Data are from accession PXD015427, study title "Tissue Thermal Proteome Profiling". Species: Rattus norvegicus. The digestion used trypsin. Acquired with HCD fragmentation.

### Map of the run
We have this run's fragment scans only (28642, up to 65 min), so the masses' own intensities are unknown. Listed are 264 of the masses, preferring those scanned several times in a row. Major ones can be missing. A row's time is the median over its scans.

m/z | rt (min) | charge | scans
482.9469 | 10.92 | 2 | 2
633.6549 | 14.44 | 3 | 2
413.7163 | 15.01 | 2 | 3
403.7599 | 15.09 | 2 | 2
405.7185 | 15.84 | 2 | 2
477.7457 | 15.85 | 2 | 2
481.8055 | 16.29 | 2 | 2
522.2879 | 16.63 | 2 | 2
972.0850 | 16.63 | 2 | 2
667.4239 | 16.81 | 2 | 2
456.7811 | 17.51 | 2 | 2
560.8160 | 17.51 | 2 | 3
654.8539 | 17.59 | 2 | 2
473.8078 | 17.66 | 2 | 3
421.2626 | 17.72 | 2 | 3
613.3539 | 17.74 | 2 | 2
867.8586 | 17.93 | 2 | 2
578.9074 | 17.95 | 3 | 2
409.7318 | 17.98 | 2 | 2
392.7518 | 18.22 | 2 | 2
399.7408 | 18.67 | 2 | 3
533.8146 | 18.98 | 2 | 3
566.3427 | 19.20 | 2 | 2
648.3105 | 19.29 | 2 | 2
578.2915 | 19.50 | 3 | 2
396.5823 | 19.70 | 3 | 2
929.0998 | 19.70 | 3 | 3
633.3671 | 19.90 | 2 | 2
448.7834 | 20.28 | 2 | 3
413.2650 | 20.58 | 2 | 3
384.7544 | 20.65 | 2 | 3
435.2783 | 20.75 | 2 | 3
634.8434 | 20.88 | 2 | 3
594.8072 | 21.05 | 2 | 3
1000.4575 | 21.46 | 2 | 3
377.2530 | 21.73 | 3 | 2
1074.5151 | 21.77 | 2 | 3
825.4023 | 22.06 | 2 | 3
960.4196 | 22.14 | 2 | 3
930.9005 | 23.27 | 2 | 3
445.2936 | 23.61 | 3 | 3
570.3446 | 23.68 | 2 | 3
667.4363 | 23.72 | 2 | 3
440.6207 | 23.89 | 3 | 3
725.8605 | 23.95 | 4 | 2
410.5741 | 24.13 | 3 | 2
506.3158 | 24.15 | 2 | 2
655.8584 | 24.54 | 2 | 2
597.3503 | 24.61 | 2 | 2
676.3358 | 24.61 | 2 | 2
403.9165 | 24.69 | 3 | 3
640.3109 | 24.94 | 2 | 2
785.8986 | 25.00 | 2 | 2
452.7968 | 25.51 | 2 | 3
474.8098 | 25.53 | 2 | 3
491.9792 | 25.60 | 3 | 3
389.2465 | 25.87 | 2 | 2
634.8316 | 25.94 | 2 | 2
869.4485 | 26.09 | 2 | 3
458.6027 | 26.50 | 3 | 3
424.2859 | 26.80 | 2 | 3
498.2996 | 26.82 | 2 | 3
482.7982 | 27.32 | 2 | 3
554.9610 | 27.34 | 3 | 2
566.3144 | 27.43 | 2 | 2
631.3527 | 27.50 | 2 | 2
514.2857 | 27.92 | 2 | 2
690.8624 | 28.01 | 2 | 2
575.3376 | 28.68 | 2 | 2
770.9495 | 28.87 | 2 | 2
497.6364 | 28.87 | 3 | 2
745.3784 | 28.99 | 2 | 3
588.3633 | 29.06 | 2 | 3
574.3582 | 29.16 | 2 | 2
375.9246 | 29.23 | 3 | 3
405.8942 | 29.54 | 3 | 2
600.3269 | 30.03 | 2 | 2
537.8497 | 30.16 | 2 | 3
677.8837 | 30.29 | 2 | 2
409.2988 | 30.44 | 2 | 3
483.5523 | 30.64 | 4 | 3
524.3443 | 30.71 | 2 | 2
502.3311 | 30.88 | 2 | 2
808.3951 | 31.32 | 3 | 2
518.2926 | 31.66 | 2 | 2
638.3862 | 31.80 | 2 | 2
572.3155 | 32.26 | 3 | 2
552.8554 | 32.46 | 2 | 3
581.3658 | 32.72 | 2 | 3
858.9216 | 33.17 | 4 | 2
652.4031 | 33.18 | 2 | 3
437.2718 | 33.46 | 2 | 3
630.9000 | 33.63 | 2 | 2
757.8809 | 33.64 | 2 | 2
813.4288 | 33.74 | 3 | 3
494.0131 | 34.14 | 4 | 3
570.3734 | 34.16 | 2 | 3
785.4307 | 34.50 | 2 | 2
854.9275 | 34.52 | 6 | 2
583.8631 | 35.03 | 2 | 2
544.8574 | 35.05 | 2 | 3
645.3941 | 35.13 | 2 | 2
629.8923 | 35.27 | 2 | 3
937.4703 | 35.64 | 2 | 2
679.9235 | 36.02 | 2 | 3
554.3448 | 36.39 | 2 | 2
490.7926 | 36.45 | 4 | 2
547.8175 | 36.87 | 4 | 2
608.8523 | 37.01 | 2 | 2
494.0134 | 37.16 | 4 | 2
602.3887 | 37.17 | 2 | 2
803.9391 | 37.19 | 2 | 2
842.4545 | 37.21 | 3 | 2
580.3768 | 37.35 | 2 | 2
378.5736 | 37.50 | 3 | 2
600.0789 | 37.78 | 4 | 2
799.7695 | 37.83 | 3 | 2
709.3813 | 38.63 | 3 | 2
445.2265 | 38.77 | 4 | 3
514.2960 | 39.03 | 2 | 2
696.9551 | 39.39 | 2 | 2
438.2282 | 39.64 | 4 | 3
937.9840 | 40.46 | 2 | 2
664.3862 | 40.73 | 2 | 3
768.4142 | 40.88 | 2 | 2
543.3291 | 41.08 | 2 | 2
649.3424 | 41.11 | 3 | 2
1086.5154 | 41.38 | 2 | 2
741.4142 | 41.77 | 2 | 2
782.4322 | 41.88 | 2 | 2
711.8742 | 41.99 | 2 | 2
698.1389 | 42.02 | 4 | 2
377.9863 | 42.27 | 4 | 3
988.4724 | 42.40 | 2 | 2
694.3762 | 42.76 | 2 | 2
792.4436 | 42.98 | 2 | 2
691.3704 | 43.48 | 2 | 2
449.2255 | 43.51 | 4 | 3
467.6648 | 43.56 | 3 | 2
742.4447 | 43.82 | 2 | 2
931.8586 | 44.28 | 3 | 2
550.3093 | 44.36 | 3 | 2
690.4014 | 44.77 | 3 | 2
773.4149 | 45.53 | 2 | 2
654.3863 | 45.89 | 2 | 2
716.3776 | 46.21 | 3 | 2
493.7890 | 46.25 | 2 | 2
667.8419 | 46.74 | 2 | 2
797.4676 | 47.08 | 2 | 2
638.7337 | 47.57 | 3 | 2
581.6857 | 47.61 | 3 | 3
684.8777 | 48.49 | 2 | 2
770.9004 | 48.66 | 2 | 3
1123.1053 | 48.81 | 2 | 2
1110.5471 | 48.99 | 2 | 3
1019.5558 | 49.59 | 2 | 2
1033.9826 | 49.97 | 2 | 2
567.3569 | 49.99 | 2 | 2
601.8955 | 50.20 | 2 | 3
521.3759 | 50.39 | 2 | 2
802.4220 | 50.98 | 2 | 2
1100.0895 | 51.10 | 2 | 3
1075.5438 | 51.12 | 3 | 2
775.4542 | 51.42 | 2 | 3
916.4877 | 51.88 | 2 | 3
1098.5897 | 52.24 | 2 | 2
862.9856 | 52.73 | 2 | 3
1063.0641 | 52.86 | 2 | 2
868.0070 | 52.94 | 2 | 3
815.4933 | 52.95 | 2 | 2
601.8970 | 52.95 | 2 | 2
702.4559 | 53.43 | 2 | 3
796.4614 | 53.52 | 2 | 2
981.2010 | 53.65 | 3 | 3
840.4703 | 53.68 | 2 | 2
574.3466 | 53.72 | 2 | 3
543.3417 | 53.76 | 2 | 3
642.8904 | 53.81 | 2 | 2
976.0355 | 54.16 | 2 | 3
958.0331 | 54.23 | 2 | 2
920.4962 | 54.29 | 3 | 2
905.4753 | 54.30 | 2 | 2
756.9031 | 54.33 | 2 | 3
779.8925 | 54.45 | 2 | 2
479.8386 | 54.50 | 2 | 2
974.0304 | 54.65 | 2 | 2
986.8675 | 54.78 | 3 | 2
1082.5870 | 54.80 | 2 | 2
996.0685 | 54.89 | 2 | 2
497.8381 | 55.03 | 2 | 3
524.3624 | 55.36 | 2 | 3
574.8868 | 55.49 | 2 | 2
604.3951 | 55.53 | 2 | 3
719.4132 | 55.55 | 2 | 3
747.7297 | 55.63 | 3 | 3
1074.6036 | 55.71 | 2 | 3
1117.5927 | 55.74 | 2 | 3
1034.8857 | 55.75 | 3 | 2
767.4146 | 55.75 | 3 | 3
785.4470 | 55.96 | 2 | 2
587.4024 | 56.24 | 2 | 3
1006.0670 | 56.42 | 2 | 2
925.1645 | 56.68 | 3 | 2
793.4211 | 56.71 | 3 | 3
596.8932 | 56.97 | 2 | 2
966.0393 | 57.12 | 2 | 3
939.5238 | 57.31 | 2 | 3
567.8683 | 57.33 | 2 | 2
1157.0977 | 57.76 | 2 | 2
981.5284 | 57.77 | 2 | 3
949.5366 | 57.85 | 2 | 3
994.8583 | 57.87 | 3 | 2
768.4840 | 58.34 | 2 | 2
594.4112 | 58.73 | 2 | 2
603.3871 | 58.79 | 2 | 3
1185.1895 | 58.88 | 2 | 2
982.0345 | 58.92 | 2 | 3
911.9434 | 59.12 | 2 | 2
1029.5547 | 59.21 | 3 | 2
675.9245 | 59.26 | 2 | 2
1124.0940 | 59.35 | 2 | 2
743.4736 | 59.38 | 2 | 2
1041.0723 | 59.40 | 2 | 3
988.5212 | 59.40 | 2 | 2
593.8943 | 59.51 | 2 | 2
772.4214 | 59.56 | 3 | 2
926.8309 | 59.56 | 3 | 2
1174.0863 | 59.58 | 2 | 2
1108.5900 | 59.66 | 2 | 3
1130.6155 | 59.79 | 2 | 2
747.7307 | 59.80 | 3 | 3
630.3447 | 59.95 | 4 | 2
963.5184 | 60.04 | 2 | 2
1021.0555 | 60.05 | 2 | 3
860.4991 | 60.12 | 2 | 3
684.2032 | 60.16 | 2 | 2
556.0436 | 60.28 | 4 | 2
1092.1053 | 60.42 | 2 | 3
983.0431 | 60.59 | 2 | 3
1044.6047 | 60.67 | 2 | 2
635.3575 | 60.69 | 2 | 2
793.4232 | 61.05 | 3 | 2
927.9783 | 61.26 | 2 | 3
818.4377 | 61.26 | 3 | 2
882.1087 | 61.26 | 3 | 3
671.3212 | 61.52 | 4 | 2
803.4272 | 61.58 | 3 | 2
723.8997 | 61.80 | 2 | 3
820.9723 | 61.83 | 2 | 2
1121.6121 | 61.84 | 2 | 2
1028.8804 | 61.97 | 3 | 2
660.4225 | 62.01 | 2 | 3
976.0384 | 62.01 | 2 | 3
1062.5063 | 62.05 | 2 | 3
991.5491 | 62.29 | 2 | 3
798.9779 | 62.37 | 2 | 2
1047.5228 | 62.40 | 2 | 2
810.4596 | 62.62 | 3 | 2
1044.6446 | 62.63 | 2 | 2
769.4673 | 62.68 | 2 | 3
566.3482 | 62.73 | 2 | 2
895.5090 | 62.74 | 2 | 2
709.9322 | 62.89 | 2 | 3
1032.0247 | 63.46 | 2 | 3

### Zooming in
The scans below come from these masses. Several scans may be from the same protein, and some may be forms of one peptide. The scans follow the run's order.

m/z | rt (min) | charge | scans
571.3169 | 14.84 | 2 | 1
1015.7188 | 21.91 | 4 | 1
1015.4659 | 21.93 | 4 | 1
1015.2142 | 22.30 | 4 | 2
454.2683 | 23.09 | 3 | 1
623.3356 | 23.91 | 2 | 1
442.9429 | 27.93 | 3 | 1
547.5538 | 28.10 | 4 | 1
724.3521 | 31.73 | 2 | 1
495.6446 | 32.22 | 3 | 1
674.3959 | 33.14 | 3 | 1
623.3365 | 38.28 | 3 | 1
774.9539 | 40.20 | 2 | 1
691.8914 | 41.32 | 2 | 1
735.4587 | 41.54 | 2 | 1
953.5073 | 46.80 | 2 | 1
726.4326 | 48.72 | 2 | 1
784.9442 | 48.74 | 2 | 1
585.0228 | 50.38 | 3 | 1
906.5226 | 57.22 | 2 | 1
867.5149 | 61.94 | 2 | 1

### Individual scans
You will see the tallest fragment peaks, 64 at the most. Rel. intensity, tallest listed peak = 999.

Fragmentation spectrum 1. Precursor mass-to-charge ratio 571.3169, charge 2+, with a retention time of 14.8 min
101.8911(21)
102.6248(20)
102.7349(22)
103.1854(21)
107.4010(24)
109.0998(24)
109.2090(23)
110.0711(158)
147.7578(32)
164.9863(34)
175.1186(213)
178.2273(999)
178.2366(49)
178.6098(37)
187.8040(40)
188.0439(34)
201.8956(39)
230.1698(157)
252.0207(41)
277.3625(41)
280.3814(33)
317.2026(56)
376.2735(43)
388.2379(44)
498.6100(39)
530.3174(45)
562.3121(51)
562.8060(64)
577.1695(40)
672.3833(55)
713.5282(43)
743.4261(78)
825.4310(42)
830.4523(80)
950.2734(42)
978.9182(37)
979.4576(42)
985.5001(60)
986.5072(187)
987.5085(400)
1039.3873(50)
Potential peptides: {"[+229.1629]-SAAAAAASHR": "secure"}
Fragment assignments: imm. H (110.0711), y1 (175.1186), intact tag (230.1698), b1 (317.2026), b2 (388.2379), b4 (530.3174), precursor-18(2+) (562.3121), precursor-17(2+) (562.8060), b6 (672.3833), b7 (743.4261), y9 (825.4310), b8 (830.4523)

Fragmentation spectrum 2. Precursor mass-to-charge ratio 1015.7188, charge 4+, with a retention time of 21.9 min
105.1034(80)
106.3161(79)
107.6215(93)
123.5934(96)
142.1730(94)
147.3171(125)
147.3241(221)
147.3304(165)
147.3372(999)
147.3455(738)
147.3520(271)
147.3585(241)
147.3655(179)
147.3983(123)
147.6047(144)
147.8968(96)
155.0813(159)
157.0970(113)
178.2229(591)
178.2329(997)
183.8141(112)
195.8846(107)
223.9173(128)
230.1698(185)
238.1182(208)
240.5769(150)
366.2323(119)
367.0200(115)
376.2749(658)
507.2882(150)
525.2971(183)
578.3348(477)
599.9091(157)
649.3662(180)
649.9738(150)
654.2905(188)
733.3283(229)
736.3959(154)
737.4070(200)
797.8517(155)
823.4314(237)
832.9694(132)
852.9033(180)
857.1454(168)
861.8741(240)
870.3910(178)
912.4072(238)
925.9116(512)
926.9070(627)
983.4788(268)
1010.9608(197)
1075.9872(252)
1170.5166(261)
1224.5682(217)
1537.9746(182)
Potential peptides: {"[+229.1629]-GHTGPSSN[+0.9840]SDHGTEAGQIGEPGTATGEAGPSC[+57.0215]SSASDK[+229.1629] via the M+2 peak": "probable"}
Fragment assignments: intact tag (230.1698), y1 (376.2749), b3-18 (507.2882), b3 (525.2971), y3 (578.3348), y4 (649.3662), b11(2+) (654.2905), b13(2+) (733.3283), y5 (736.3959), b14(2+) (797.8517), y6 (823.4314), b16(2+) (861.8741), b17(2+) (925.9116), y7 (983.4788), b19(2+) (1010.9608), b10 (1170.5166), y10 (1224.5682)

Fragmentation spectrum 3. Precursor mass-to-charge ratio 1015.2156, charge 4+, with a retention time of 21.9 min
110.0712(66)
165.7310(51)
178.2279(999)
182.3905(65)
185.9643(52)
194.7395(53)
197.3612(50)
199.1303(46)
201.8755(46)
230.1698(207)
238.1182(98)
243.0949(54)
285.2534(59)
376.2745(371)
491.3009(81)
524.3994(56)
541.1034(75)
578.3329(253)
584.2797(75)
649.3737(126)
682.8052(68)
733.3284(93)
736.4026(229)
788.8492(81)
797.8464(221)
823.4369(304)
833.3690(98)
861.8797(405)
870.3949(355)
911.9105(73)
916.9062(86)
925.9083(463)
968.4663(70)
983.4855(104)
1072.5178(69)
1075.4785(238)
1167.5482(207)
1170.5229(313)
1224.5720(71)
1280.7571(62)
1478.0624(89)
Potential peptides: {"[+229.1629]-GHTGPSSN[+0.9840]SDHGTEAGQIGEPGTATGEAGPSC[+57.0215]SSASDK[+229.1629]": "favoured"}
Fragment assignments: imm. H (110.0712), intact tag (230.1698), y1 (376.2745), y2 (491.3009), y3 (578.3329), y9(2+) (584.2797), y4 (649.3737), b12(2+) (682.8052), b13(2+) (733.3284), y5 (736.4026), b14-18(2+) (788.8492), b14(2+) (797.8464), y6 (823.4369), b15(2+) (833.3690), b16(2+) (861.8797), b17-18(2+) (916.9062), b17(2+) (925.9083), b8 (968.4663), b20(2+) (1075.4785), y9 (1167.5482), b10 (1170.5229), y10 (1224.5720)

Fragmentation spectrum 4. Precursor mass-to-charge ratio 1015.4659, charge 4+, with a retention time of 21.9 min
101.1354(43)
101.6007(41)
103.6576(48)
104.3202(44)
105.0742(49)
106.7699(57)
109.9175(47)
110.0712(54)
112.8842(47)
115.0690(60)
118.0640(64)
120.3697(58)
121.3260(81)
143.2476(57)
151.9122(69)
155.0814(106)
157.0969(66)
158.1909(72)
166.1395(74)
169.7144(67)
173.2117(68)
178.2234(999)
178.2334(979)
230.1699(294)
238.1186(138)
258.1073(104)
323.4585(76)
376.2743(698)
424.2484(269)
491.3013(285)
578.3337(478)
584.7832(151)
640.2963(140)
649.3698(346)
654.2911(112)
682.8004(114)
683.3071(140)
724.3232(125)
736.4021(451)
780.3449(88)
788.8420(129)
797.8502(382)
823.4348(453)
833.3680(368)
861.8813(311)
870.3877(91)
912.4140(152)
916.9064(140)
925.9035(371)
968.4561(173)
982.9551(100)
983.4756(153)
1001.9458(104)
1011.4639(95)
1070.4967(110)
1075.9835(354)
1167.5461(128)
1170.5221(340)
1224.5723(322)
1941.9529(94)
Potential peptides: {"[+229.1629]-GHTGPSSN[+0.9840]SDHGTEAGQIGEPGTATGEAGPSC[+57.0215]SSASDK[+229.1629] via the M+1 peak": "probable"}
Fragment assignments: imm. H (110.0712), GP internal (155.0814), intact tag (230.1699), EAG internal (258.1073), y1 (376.2743), b2 (424.2484), y2 (491.3013), y3 (578.3337), y4 (649.3698), b11(2+) (654.2911), b12(2+) (682.8004), b12(2+) isotope (683.3071), b13-18(2+) (724.3232), y5 (736.4021), b14-18(2+) (788.8420), b14(2+) (797.8502), y6 (823.4348), b15(2+) (833.3680), b16(2+) (861.8813), b17-18(2+) (916.9064), b17(2+) (925.9035), b8 (968.4561), y7 (983.4756), b19-18(2+) (1001.9458), y8 (1070.4967), y9 (1167.5461), b10 (1170.5221), y10 (1224.5723)

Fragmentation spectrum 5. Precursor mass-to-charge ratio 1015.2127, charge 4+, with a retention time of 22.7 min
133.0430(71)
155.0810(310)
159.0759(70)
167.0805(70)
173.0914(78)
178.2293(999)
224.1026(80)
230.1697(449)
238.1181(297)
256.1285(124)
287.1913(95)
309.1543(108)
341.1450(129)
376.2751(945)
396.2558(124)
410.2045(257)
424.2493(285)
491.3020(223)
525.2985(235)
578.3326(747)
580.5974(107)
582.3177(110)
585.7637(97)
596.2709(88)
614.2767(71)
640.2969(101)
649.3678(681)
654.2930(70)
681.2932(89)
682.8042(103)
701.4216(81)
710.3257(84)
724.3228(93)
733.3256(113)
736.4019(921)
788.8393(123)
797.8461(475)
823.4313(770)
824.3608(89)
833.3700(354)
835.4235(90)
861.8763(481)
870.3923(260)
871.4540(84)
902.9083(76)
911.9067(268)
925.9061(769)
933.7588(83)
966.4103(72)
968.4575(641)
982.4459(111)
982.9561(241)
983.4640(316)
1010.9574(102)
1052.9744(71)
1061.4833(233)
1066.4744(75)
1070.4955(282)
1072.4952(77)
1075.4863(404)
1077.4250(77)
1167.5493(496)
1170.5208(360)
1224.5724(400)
Potential peptides: {"[+229.1629]-GHTGPSSN[+0.9840]SDHGTEAGQIGEPGTATGEAGPSC[+57.0215]SSASDK[+229.1629]": "secure"}
Fragment assignments: imm. C(cam) (133.0430), GP internal (155.0810), TG internal (159.0759), TA internal (173.0914), intact tag (230.1697), TGP-18 internal (238.1181), TGP internal (256.1285), b1 (287.1913), GEPG internal (341.1450), y1 (376.2751), a2 (396.2558), b2 (424.2493), y2 (491.3020), b3 (525.2985), y3 (578.3326), b4 (582.3177), b10(2+) (585.7637), y4 (649.3678), b11(2+) (654.2930), b12(2+) (682.8042), b13-18(2+) (724.3228), b13(2+) (733.3256), y5 (736.4019), b14-18(2+) (788.8393), b14(2+) (797.8461), y6 (823.4313), b15-18(2+) (824.3608), b15(2+) (833.3700), b7-18 (835.4235), b16(2+) (861.8763), b17(2+) (925.9061), b8 (968.4575), b18(2+) (982.4459), b18(2+) isotope (982.9561), y7 (983.4640), b19(2+) (1010.9574), b20-18(2+) (1066.4744), y8 (1070.4955), b20(2+) (1075.4863), y9 (1167.5493), b10 (1170.5208), y10 (1224.5724)

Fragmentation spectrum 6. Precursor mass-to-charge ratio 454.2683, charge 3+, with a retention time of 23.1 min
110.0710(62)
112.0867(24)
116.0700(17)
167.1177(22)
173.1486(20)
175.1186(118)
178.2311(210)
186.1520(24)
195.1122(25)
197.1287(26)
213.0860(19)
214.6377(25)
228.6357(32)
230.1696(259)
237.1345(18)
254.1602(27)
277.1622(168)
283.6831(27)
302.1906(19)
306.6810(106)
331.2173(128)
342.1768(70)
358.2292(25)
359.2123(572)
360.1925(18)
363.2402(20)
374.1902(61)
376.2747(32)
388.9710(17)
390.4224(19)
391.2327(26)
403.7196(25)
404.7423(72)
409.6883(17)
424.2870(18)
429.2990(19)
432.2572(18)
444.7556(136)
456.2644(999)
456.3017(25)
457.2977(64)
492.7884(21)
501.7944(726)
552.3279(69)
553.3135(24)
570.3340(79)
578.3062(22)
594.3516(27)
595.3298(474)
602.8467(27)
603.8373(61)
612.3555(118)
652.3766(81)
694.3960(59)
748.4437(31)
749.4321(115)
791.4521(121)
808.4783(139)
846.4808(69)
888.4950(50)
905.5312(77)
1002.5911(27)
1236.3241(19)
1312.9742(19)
Potential peptides: {"[+229.1629]-EPPPVPRPSR": "secure"}
Fragment assignments: imm. R-17 (112.0867), PP-28 internal (167.1177), y1 (175.1186), PP internal (195.1122), PV internal (197.1287), intact tag (230.1696), PR internal (254.1602), y5(2+) (306.6810), a1 (331.2173), y3-17 (342.1768), b1 (359.2123), PPPV internal (391.2327), y7(2+) (404.7423), y8-17(2+) (444.7556), b2 (456.2644), b7-18(2+) (492.7884), b7(2+) (501.7944), b3 (553.3135), y5-18 (594.3516), y5-17 (595.3298), y5 (612.3555), y6-17 (694.3960), b5 (749.4321), y7-17 (791.4521), y7 (808.4783), b6 (846.4808), y8-17 (888.4950), y8 (905.5312), b7 (1002.5911)

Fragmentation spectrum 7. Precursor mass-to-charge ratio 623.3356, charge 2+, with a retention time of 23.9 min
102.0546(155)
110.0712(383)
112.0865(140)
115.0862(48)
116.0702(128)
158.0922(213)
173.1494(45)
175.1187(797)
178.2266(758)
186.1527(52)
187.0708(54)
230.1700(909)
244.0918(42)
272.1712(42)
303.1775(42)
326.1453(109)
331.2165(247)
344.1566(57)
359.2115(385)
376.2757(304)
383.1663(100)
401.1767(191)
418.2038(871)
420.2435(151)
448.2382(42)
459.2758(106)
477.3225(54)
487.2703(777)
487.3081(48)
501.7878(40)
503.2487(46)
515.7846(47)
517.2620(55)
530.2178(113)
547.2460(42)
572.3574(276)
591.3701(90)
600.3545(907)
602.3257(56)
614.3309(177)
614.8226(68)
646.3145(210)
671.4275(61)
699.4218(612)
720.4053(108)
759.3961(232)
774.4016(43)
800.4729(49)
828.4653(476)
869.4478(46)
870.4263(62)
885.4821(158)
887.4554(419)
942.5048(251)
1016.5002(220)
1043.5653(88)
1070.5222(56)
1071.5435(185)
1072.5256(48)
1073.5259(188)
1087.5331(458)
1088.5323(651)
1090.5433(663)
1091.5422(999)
Potential peptides: {"[+229.1629]-EQLVEGGER": "secure"}
Fragment assignments: imm. E (102.0546), imm. R-17 (112.0865), y1-17 (158.0922), y1 (175.1187), EG internal (187.0708), intact tag (230.1700), EGG internal (244.0918), a1 (331.2165), y3-17 (344.1566), b1 (359.2115), y4-17 (401.1767), y4 (418.2038), a2 (459.2758), b2 (487.2703), y5-17 (530.2178), y5 (547.2460), a3 (572.3574), b3 (600.3545), precursor-18(2+) (614.3309), precursor-17(2+) (614.8226), y6 (646.3145), a4 (671.4275), b4 (699.4218), y7 (759.3961), a5 (800.4729), b5 (828.4653), y8-18 (869.4478), y8-17 (870.4263), b6 (885.4821), y8 (887.4554), b7 (942.5048), b8 (1071.5435)

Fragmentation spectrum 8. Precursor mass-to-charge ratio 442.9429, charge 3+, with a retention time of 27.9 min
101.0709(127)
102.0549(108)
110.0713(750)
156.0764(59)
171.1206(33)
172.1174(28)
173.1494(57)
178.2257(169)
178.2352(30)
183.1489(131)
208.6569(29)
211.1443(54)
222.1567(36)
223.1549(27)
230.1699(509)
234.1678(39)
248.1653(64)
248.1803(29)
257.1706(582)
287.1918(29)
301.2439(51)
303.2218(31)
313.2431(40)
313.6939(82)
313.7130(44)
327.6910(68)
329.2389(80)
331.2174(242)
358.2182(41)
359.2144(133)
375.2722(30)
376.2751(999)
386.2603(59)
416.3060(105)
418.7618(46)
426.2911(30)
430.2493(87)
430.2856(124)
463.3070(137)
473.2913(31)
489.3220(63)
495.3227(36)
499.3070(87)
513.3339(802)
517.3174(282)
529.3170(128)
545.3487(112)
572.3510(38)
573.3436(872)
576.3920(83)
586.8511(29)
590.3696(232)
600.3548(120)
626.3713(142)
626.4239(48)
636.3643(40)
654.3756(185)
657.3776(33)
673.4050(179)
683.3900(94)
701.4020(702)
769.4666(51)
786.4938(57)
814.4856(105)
Potential peptides: {"[+229.1629]-TIEQIHK[+229.1629]": "uncertain"}
Fragment assignments: imm. Q (101.0709), imm. E (102.0549), imm. H (110.0713), intact tag (230.1699), y2(2+) (257.1706), a1 (303.2218), y3(2+) (313.7130), b1 (331.2174), y1 (376.2751), a2 (416.3060), b2-18 (426.2911), y2-18 (495.3227), y2 (513.3339), a3 (545.3487), b3 (573.3436), y3 (626.4239), a4 (673.4050), b4-18 (683.3900), b4 (701.4020), a5 (786.4938), b5 (814.4856)

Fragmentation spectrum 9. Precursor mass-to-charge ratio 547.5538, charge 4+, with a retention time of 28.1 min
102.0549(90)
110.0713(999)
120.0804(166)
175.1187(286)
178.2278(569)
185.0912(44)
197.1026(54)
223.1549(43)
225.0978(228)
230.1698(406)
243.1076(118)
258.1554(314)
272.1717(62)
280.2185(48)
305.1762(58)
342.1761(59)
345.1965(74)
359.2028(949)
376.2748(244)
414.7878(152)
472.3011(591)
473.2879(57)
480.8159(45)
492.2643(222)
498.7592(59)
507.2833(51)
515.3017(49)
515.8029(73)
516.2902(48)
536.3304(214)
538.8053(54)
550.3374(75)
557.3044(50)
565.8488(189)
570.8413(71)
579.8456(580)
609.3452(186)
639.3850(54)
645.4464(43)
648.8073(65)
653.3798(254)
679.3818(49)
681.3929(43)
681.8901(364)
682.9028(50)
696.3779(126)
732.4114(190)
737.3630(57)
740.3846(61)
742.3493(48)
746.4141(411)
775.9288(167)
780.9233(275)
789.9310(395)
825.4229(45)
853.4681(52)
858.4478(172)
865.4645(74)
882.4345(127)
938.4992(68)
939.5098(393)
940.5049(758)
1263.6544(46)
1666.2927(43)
Potential peptides: {"[+229.1629]-K[+229.1629]IQDQSFGESHIPSR": "secure"}
Fragment assignments: imm. E (102.0549), imm. H (110.0713), imm. F (120.0804), y1 (175.1187), PS internal (185.0912), SH-28 internal (197.1026), SH internal (225.0978), intact tag (230.1698), y5(2+) (305.1762), y3-17 (342.1761), y3 (359.2028), b3(2+) (414.7878), b4(2+) (472.3011), b5(2+) (536.3304), b6-18(2+) (570.8413), b6(2+) (579.8456), y5 (609.3452), b7(2+) (653.3798), b8(2+) (681.8901), y6 (696.3779), b9(2+) (746.4141), b10-18(2+) (780.9233), b10(2+) (789.9310), y7 (825.4229), y8 (882.4345)

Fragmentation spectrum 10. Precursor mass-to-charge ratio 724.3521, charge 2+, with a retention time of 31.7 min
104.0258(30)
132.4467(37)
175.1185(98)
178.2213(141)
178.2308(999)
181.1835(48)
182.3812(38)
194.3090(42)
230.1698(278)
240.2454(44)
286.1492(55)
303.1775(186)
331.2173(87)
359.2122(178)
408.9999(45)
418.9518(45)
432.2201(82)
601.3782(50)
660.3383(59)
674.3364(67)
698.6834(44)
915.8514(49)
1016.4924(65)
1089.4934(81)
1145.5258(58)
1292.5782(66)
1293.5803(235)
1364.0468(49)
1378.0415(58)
Potential peptides: {"[+229.1629]-EWEGGLDEQR": "secure"}
Fragment assignments: y1 (175.1185), intact tag (230.1698), y2-17 (286.1492), y2 (303.1775), a1 (331.2173), b1 (359.2122), y3 (432.2201), y5 (660.3383), b3 (674.3364), b7 (1016.4924), y9 (1089.4934), b8 (1145.5258)

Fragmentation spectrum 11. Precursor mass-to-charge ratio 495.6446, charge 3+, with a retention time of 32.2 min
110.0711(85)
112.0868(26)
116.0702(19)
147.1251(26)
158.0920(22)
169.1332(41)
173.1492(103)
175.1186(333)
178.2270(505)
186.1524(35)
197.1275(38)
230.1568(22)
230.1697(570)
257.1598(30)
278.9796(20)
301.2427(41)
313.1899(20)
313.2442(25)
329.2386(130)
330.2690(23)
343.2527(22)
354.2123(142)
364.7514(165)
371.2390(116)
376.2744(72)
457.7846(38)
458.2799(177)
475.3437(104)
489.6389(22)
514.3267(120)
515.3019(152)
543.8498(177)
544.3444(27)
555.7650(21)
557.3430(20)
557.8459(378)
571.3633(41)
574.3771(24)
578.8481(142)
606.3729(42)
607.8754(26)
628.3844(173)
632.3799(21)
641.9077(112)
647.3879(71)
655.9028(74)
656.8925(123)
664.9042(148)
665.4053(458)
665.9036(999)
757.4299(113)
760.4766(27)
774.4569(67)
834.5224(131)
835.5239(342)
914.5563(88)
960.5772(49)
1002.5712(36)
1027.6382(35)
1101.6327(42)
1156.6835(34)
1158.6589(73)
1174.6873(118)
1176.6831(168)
Potential peptides: {"[+229.1629]-VELGEK[+229.1629]PVR": "secure"}
Fragment assignments: imm. R-17 (112.0868), y1-17 (158.0920), y1 (175.1186), intact tag (230.1697), y2-17 (257.1598), a1 (301.2427), b1 (329.2386), y3-17 (354.2123), y4(2+) (364.7514), y3 (371.2390), y6(2+) (457.7846), b2 (458.2799), precursor-18(3+) (489.6389), y7(2+) (514.3267), b6(2+) (557.8459), b3 (571.3633), y8(2+) (578.8481), b7(2+) (606.3729), b4 (628.3844), b8-17(2+) (647.3879), b8(2+) (655.9028), b5 (757.4299), y6 (914.5563), y7 (1027.6382), y8 (1156.6835)

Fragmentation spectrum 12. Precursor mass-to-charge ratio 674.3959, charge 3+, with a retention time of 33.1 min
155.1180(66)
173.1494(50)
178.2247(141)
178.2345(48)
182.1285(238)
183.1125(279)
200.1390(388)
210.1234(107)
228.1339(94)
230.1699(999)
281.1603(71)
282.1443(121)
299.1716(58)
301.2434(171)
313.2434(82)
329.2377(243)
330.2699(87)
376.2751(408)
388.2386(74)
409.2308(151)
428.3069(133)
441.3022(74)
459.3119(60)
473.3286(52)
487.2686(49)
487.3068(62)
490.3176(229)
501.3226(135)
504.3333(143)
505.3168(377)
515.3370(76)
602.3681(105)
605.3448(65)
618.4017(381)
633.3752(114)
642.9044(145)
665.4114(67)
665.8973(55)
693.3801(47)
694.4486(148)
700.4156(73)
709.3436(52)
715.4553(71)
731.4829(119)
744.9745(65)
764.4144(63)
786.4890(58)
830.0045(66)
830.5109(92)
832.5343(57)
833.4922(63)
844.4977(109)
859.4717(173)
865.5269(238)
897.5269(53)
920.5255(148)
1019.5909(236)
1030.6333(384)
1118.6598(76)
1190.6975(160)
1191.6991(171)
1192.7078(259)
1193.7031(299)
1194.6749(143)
Potential peptides: {"QVASM[+15.9949]TK[+229.1629]PTTIIEK[+229.1629]": "secure"}
Fragment assignments: a2 (200.1390), b2-18 (210.1234), b2 (228.1339), intact tag (230.1699), b3-18 (281.1603), b3-17 (282.1443), b3 (299.1716), y1 (376.2751), b7-18(2+) (487.2686), y2-18 (487.3068), y2 (505.3168), y3 (618.4017), b11-18(2+) (693.3801), y8(2+) (694.4486), y4 (731.4829), y9(2+) (744.9745), y5 (832.5343), y12-64(2+) (865.5269), y12(2+) (897.5269), y7 (1030.6333)

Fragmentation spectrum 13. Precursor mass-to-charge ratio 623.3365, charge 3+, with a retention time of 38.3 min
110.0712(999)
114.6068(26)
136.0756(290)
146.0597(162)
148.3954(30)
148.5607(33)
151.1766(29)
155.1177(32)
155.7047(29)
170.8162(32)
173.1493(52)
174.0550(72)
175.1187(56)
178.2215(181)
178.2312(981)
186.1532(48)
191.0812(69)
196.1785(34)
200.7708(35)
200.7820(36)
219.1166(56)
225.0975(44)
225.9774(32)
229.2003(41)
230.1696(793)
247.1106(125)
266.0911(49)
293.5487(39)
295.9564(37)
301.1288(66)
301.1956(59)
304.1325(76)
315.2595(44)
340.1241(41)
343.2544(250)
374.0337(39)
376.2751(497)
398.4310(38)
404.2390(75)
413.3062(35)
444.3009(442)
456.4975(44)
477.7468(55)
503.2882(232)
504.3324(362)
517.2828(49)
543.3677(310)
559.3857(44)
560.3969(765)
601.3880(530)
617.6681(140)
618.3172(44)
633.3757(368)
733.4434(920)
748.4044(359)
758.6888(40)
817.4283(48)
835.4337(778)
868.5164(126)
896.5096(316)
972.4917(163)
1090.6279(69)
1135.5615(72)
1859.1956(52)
Potential peptides: {"[+229.1629]-LTVW[+3.9949]YHSDEQK[+229.1629]": "probable"}
Fragment assignments: imm. H (110.0712), imm. Y (136.0756), HS internal (225.0975), intact tag (230.1696), YH internal (301.1288), a1 (315.2595), HSD internal (340.1241), b1 (343.2544), y1 (376.2751), b2 (444.3009), y6-18(2+) (477.7468), y2 (504.3324), b6(2+) (517.2828), b3 (543.3677), precursor-17(3+) (617.6681), b8(2+) (618.3172), y3 (633.3757), b4 (733.4434), y4 (748.4044), y5-18 (817.4283), y5 (835.4337), a5 (868.5164), b5 (896.5096), y6 (972.4917), y7 (1135.5615)

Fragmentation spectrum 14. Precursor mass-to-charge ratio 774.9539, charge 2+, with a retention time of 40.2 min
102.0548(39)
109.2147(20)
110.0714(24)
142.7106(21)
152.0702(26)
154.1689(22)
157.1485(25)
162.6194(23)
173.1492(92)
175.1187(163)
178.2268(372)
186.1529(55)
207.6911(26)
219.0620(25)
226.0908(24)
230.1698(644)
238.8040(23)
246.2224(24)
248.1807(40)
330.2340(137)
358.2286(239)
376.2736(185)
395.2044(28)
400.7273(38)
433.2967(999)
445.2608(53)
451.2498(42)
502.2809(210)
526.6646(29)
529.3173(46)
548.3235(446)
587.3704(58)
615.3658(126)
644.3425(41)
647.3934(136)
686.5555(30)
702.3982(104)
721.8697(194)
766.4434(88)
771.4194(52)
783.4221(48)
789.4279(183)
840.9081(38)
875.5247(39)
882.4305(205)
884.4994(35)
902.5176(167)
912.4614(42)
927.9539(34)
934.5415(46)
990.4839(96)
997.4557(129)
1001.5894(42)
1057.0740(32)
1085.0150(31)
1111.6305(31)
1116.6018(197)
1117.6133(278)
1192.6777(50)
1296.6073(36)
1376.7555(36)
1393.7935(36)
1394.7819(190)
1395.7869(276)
Potential peptides: {"[+229.1629]-QSGLSSLVN[+0.9840]GK[+229.1629]": "secure"}
Fragment assignments: intact tag (230.1698), a1 (330.2340), b1 (358.2286), y1 (376.2736), y2 (433.2967), b2 (445.2608), b3 (502.2809), y3 (548.3235), a4 (587.3704), b4 (615.3658), y4 (647.3934), b5 (702.3982), precursor-17(2+) (766.4434), b6-18 (771.4194), b6 (789.4279), b7-18 (884.4994), b7 (902.5176), y7 (934.5415), b8 (1001.5894), b9 (1116.6018)

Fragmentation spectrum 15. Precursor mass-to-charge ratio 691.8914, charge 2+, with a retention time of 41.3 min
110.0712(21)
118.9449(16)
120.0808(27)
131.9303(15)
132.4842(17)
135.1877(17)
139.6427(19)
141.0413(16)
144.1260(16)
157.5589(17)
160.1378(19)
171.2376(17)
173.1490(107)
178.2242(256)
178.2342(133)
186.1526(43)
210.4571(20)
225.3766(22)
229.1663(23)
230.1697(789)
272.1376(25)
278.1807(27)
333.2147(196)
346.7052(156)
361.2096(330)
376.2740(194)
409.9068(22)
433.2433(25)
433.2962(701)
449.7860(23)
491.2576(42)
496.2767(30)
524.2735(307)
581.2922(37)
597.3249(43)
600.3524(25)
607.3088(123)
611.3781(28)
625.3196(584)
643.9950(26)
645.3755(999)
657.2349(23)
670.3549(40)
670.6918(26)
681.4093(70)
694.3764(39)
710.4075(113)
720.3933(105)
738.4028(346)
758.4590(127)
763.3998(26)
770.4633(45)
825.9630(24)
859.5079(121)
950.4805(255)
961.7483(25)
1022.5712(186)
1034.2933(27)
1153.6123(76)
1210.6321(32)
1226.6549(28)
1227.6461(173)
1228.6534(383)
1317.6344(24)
Potential peptides: {"[+229.1629]-MYTLPDGK[+229.1629]": "secure"}
Fragment assignments: intact tag (230.1697), a1 (333.2147), b1 (361.2096), y1 (376.2740), y2 (433.2962), a2 (496.2767), b2 (524.2735), a3 (597.3249), b3-18 (607.3088), b3 (625.3196), y4 (645.3755), a4 (710.4075), b4-18 (720.3933), b4 (738.4028), y5 (758.4590), y6 (859.5079), b6 (950.4805), y7 (1022.5712)

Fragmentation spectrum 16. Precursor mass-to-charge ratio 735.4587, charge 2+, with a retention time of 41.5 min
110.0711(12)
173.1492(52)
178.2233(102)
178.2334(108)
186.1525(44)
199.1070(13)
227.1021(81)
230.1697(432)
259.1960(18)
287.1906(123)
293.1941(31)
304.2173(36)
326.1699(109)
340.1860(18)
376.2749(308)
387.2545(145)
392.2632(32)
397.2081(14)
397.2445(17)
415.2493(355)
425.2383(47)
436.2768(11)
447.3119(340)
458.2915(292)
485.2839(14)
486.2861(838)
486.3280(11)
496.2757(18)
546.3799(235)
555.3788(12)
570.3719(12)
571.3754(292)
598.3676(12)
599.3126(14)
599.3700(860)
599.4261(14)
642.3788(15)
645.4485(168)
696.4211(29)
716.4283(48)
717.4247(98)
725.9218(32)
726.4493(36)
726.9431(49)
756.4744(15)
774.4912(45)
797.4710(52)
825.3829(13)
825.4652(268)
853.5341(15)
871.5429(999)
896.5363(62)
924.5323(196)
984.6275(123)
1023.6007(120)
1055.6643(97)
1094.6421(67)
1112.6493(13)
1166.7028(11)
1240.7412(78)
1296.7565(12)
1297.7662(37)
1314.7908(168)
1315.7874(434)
Potential peptides: {"[+229.1629]-GQALPEVVAK[+229.1629]": "secure"}
Fragment assignments: PE-28 internal (199.1070), PE internal (227.1021), intact tag (230.1697), a1 (259.1960), b1 (287.1906), PEV internal (326.1699), LPE internal (340.1860), y1 (376.2749), a2 (387.2545), b2 (415.2493), PEVV internal (425.2383), y6(2+) (436.2768), y2 (447.3119), a3 (458.2915), b3 (486.2861), PEVVA internal (496.2757), y3 (546.3799), a4 (571.3754), b4 (599.3700), y4 (645.4485), b5 (696.4211), precursor-18(2+) (726.4493), precursor-17(2+) (726.9431), y5-18 (756.4744), y5 (774.4912), a6 (797.4710), b6 (825.4652), y6-18 (853.5341), y6 (871.5429), a7 (896.5363), b7 (924.5323), y7 (984.6275), b8 (1023.6007), y8 (1055.6643), b9 (1094.6421), y9-17 (1166.7028)

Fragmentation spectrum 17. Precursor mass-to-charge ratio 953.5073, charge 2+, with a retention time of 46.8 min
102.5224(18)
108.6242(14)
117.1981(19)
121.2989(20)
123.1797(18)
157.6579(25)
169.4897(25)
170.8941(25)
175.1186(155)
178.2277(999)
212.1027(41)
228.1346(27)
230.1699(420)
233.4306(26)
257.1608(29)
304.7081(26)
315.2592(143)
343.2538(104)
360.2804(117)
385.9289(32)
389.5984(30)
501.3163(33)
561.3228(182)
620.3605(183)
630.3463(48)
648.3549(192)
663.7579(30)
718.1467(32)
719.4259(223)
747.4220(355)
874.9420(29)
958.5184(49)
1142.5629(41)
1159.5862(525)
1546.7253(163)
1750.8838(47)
Potential peptides: {"[+229.1629]-IW[+31.9898]SVPNTSC[+57.0215]VQVVR": "probable"}
Fragment assignments: y1 (175.1186), PN internal (212.1027), VQ internal (228.1346), intact tag (230.1699), y2-17 (257.1608), a1 (315.2592), b1 (343.2538), y4 (501.3163), b2 (561.3228), a3 (620.3605), b3-18 (630.3463), b3 (648.3549), a4 (719.4259), b4 (747.4220), b6 (958.5184), y10-17 (1142.5629), y10 (1159.5862), y13-17 (1546.7253)

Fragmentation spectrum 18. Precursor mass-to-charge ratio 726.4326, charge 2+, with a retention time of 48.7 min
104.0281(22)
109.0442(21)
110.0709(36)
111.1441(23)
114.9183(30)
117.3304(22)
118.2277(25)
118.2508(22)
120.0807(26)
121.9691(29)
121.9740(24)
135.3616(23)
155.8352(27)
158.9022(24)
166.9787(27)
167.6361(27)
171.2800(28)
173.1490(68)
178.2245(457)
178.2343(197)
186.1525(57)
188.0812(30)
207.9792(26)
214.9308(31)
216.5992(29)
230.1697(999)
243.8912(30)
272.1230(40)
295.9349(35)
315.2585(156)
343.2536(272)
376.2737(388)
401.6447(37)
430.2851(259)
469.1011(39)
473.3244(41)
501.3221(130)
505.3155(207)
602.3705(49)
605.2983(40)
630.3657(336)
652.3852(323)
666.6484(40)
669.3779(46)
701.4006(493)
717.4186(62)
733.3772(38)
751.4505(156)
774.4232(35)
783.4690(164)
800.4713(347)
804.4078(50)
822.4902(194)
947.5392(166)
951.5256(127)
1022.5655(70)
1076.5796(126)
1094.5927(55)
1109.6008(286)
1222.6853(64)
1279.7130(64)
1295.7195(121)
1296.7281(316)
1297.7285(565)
Potential peptides: {"[+229.1629]-LSAEAVFEK[+229.1629]": "secure"}
Fragment assignments: imm. F (120.0807), intact tag (230.1697), AEA internal (272.1230), a1 (315.2585), b1 (343.2536), y1 (376.2737), b2 (430.2851), a3 (473.3244), b3 (501.3221), y2 (505.3155), a4 (602.3705), b4 (630.3657), y3 (652.3852), b5 (701.4006), precursor-18(2+) (717.4186), y4 (751.4505), b6 (800.4713), y5 (822.4902), b7 (947.5392), y6 (951.5256), y7 (1022.5655), b8 (1076.5796), y8 (1109.6008)

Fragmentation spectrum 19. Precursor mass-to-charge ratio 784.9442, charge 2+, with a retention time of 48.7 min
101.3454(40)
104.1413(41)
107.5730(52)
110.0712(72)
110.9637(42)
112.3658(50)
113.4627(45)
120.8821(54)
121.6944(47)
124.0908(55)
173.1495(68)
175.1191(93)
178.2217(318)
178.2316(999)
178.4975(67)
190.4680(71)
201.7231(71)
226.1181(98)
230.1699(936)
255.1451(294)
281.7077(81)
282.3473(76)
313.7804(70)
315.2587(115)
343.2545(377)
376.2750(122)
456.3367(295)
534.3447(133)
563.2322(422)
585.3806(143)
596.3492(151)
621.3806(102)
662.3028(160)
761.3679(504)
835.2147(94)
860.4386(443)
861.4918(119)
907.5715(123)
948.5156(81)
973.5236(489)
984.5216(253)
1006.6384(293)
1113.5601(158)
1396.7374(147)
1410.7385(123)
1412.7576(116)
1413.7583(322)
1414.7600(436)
Potential peptides: {"[+229.1629]-LLEFESSSAK[+229.1629]": "probable"}
Fragment assignments: intact tag (230.1699), a1 (315.2587), b1 (343.2545), y1 (376.2750), b2 (456.3367), y3 (534.3447), b3 (585.3806), y4 (621.3806), b5 (861.4918), b6 (948.5156), y7 (984.5216), y8 (1113.5601)

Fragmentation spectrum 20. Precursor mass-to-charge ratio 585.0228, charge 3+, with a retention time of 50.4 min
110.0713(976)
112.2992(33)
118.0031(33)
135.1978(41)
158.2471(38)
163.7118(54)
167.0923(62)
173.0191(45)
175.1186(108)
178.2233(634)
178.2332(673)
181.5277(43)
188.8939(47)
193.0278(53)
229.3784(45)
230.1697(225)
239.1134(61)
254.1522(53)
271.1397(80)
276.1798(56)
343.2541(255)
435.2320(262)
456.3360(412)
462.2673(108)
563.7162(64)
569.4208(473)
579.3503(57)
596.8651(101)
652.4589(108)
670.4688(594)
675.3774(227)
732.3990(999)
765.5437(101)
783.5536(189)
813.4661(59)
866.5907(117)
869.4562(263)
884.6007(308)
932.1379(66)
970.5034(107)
Potential peptides: {"[+229.1629]-LILTLTHGNVVSTR": "secure"}
Fragment assignments: imm. H (110.0713), y1 (175.1186), intact tag (230.1697), TH internal (239.1134), GNV internal (271.1397), b1 (343.2541), y8(2+) (435.2320), b2 (456.3360), y4 (462.2673), b3 (569.4208), precursor-17(3+) (579.3503), b9(2+) (596.8651), b4-18 (652.4589), b4 (670.4688), y6 (675.3774), y7 (732.3990), b5-18 (765.5437), b5 (783.5536), b6-18 (866.5907), y8 (869.4562), b6 (884.6007), y9 (970.5034)

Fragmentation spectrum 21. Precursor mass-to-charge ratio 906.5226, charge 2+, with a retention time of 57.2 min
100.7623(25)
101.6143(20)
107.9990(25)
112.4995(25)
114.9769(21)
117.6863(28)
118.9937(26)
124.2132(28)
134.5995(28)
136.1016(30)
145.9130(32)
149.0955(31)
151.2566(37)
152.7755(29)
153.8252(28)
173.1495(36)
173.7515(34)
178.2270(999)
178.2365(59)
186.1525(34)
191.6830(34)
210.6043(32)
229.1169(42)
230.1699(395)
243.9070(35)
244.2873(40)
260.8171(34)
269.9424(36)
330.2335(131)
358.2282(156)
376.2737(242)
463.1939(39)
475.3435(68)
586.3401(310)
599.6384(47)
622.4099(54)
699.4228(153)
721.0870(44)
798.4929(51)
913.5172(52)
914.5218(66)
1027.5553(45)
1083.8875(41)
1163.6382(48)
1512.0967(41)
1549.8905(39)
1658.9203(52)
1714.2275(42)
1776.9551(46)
Potential peptides: {"[+229.1629]-QIDLVDNYFVK[+229.1629]": "secure"}
Fragment assignments: intact tag (230.1699), a1 (330.2335), b1 (358.2282), y1 (376.2737), y2 (475.3435), b3 (586.3401), y3 (622.4099), b4 (699.4228), b5 (798.4929), b6 (913.5172), b7 (1027.5553)

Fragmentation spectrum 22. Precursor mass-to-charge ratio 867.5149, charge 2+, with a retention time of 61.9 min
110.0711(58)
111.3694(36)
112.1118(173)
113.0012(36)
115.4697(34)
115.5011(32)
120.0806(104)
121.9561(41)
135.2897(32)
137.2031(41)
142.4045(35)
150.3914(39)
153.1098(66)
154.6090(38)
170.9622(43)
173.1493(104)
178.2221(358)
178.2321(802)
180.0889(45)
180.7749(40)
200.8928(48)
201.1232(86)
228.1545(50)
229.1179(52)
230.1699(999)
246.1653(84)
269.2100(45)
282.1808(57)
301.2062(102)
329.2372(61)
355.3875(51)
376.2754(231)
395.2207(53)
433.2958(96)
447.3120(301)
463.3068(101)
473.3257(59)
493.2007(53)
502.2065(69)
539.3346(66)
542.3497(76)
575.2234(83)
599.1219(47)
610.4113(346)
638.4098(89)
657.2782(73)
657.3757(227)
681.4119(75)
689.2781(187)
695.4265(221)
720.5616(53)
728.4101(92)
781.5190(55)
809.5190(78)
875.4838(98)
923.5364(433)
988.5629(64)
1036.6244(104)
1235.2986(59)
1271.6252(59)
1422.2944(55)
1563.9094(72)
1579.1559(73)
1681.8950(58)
Potential peptides: {"[+229.1629]-ALQDAFLAIDAK[+229.1629]": "secure"}
Fragment assignments: imm. F (120.0806), intact tag (230.1699), b1 (301.2062), y1 (376.2754), y2 (447.3120), y8(2+) (539.3346), b3 (542.3497), b4 (657.3757), b5 (728.4101), b6 (875.4838), b7 (988.5629)

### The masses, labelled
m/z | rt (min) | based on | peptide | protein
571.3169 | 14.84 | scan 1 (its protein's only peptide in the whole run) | [+229.1629]-SAAAAAASHR | Atp9b (rests on one peptide)
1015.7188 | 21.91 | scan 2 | [+229.1629]-GHTGPSSN[+0.9840]SDHGTEAGQIGEPGTATGEAGPSC[+57.0215]SSASDK[+229.1629] via the M+2 peak | Ppm1g
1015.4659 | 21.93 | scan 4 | [+229.1629]-GHTGPSSN[+0.9840]SDHGTEAGQIGEPGTATGEAGPSC[+57.0215]SSASDK[+229.1629] via the M+1 peak | Ppm1g
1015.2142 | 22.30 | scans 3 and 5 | [+229.1629]-GHTGPSSN[+0.9840]SDHGTEAGQIGEPGTATGEAGPSC[+57.0215]SSASDK[+229.1629] | Ppm1g
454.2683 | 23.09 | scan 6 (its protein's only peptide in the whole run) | [+229.1629]-EPPPVPRPSR | Ctu2 (rests on one peptide)
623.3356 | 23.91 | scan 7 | [+229.1629]-EQLVEGGER | Vezt
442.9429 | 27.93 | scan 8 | [+229.1629]-TIEQIHK[+229.1629] (uncertain) | Eif4g3, if the peptide is right
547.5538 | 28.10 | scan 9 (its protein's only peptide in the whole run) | [+229.1629]-K[+229.1629]IQDQSFGESHIPSR | Phactr4 (rests on one peptide)
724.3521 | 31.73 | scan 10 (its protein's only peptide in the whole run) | [+229.1629]-EWEGGLDEQR | Pdgfra (rests on one peptide)
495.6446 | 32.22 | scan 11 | [+229.1629]-VELGEK[+229.1629]PVR | Esyt1
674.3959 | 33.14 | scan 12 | QVASM[+15.9949]TK[+229.1629]PTTIIEK[+229.1629] | Fabp3
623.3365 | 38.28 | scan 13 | [+229.1629]-LTVW[+3.9949]YHSDEQK[+229.1629] | Esyt1
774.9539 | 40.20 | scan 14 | [+229.1629]-QSGLSSLVN[+0.9840]GK[+229.1629] | Trim33
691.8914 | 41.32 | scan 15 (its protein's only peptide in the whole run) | [+229.1629]-MYTLPDGK[+229.1629] | Actrt3 (rests on one peptide)
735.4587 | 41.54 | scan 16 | [+229.1629]-GQALPEVVAK[+229.1629] | Aldh1l1
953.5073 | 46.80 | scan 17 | [+229.1629]-IW[+31.9898]SVPNTSC[+57.0215]VQVVR | Prpf19
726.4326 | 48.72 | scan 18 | [+229.1629]-LSAEAVFEK[+229.1629] | Prune1
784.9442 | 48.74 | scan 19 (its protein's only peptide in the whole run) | [+229.1629]-LLEFESSSAK[+229.1629] | Decr2 (rests on one peptide)
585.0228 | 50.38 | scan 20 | [+229.1629]-LILTLTHGNVVSTR | Fabp3
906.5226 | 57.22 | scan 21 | [+229.1629]-QIDLVDNYFVK[+229.1629] | Trim33
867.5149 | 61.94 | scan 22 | [+229.1629]-ALQDAFLAIDAK[+229.1629] | Ppm1g

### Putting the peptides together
- Scans 2, 4, 5 and 22: 2 peptides of Protein phosphatase 1G (Ppm1g, F1LNI5). These scans cover residues 93-104 and 210-247 of its 542 residues. Scan 3 may belong here too.
- Scans 11 and 13: 2 peptides of Extended synaptotagmin-1 (Esyt1, Q9Z1X1). These scans cover residues 176-184 and 961-971 of its 1088 residues.
- Scans 12 and 20: 2 peptides of Fatty acid-binding protein, heart (Fabp3, P07483). These scans cover residues 32-45 and 114-127 of its 133 residues.
- Scans 14 and 21: 2 peptides of Tripartite motif-containing 33 (Trim33, A0ABK0M0K4). These scans cover residues 208-218 and 868-878 of its 1144 residues.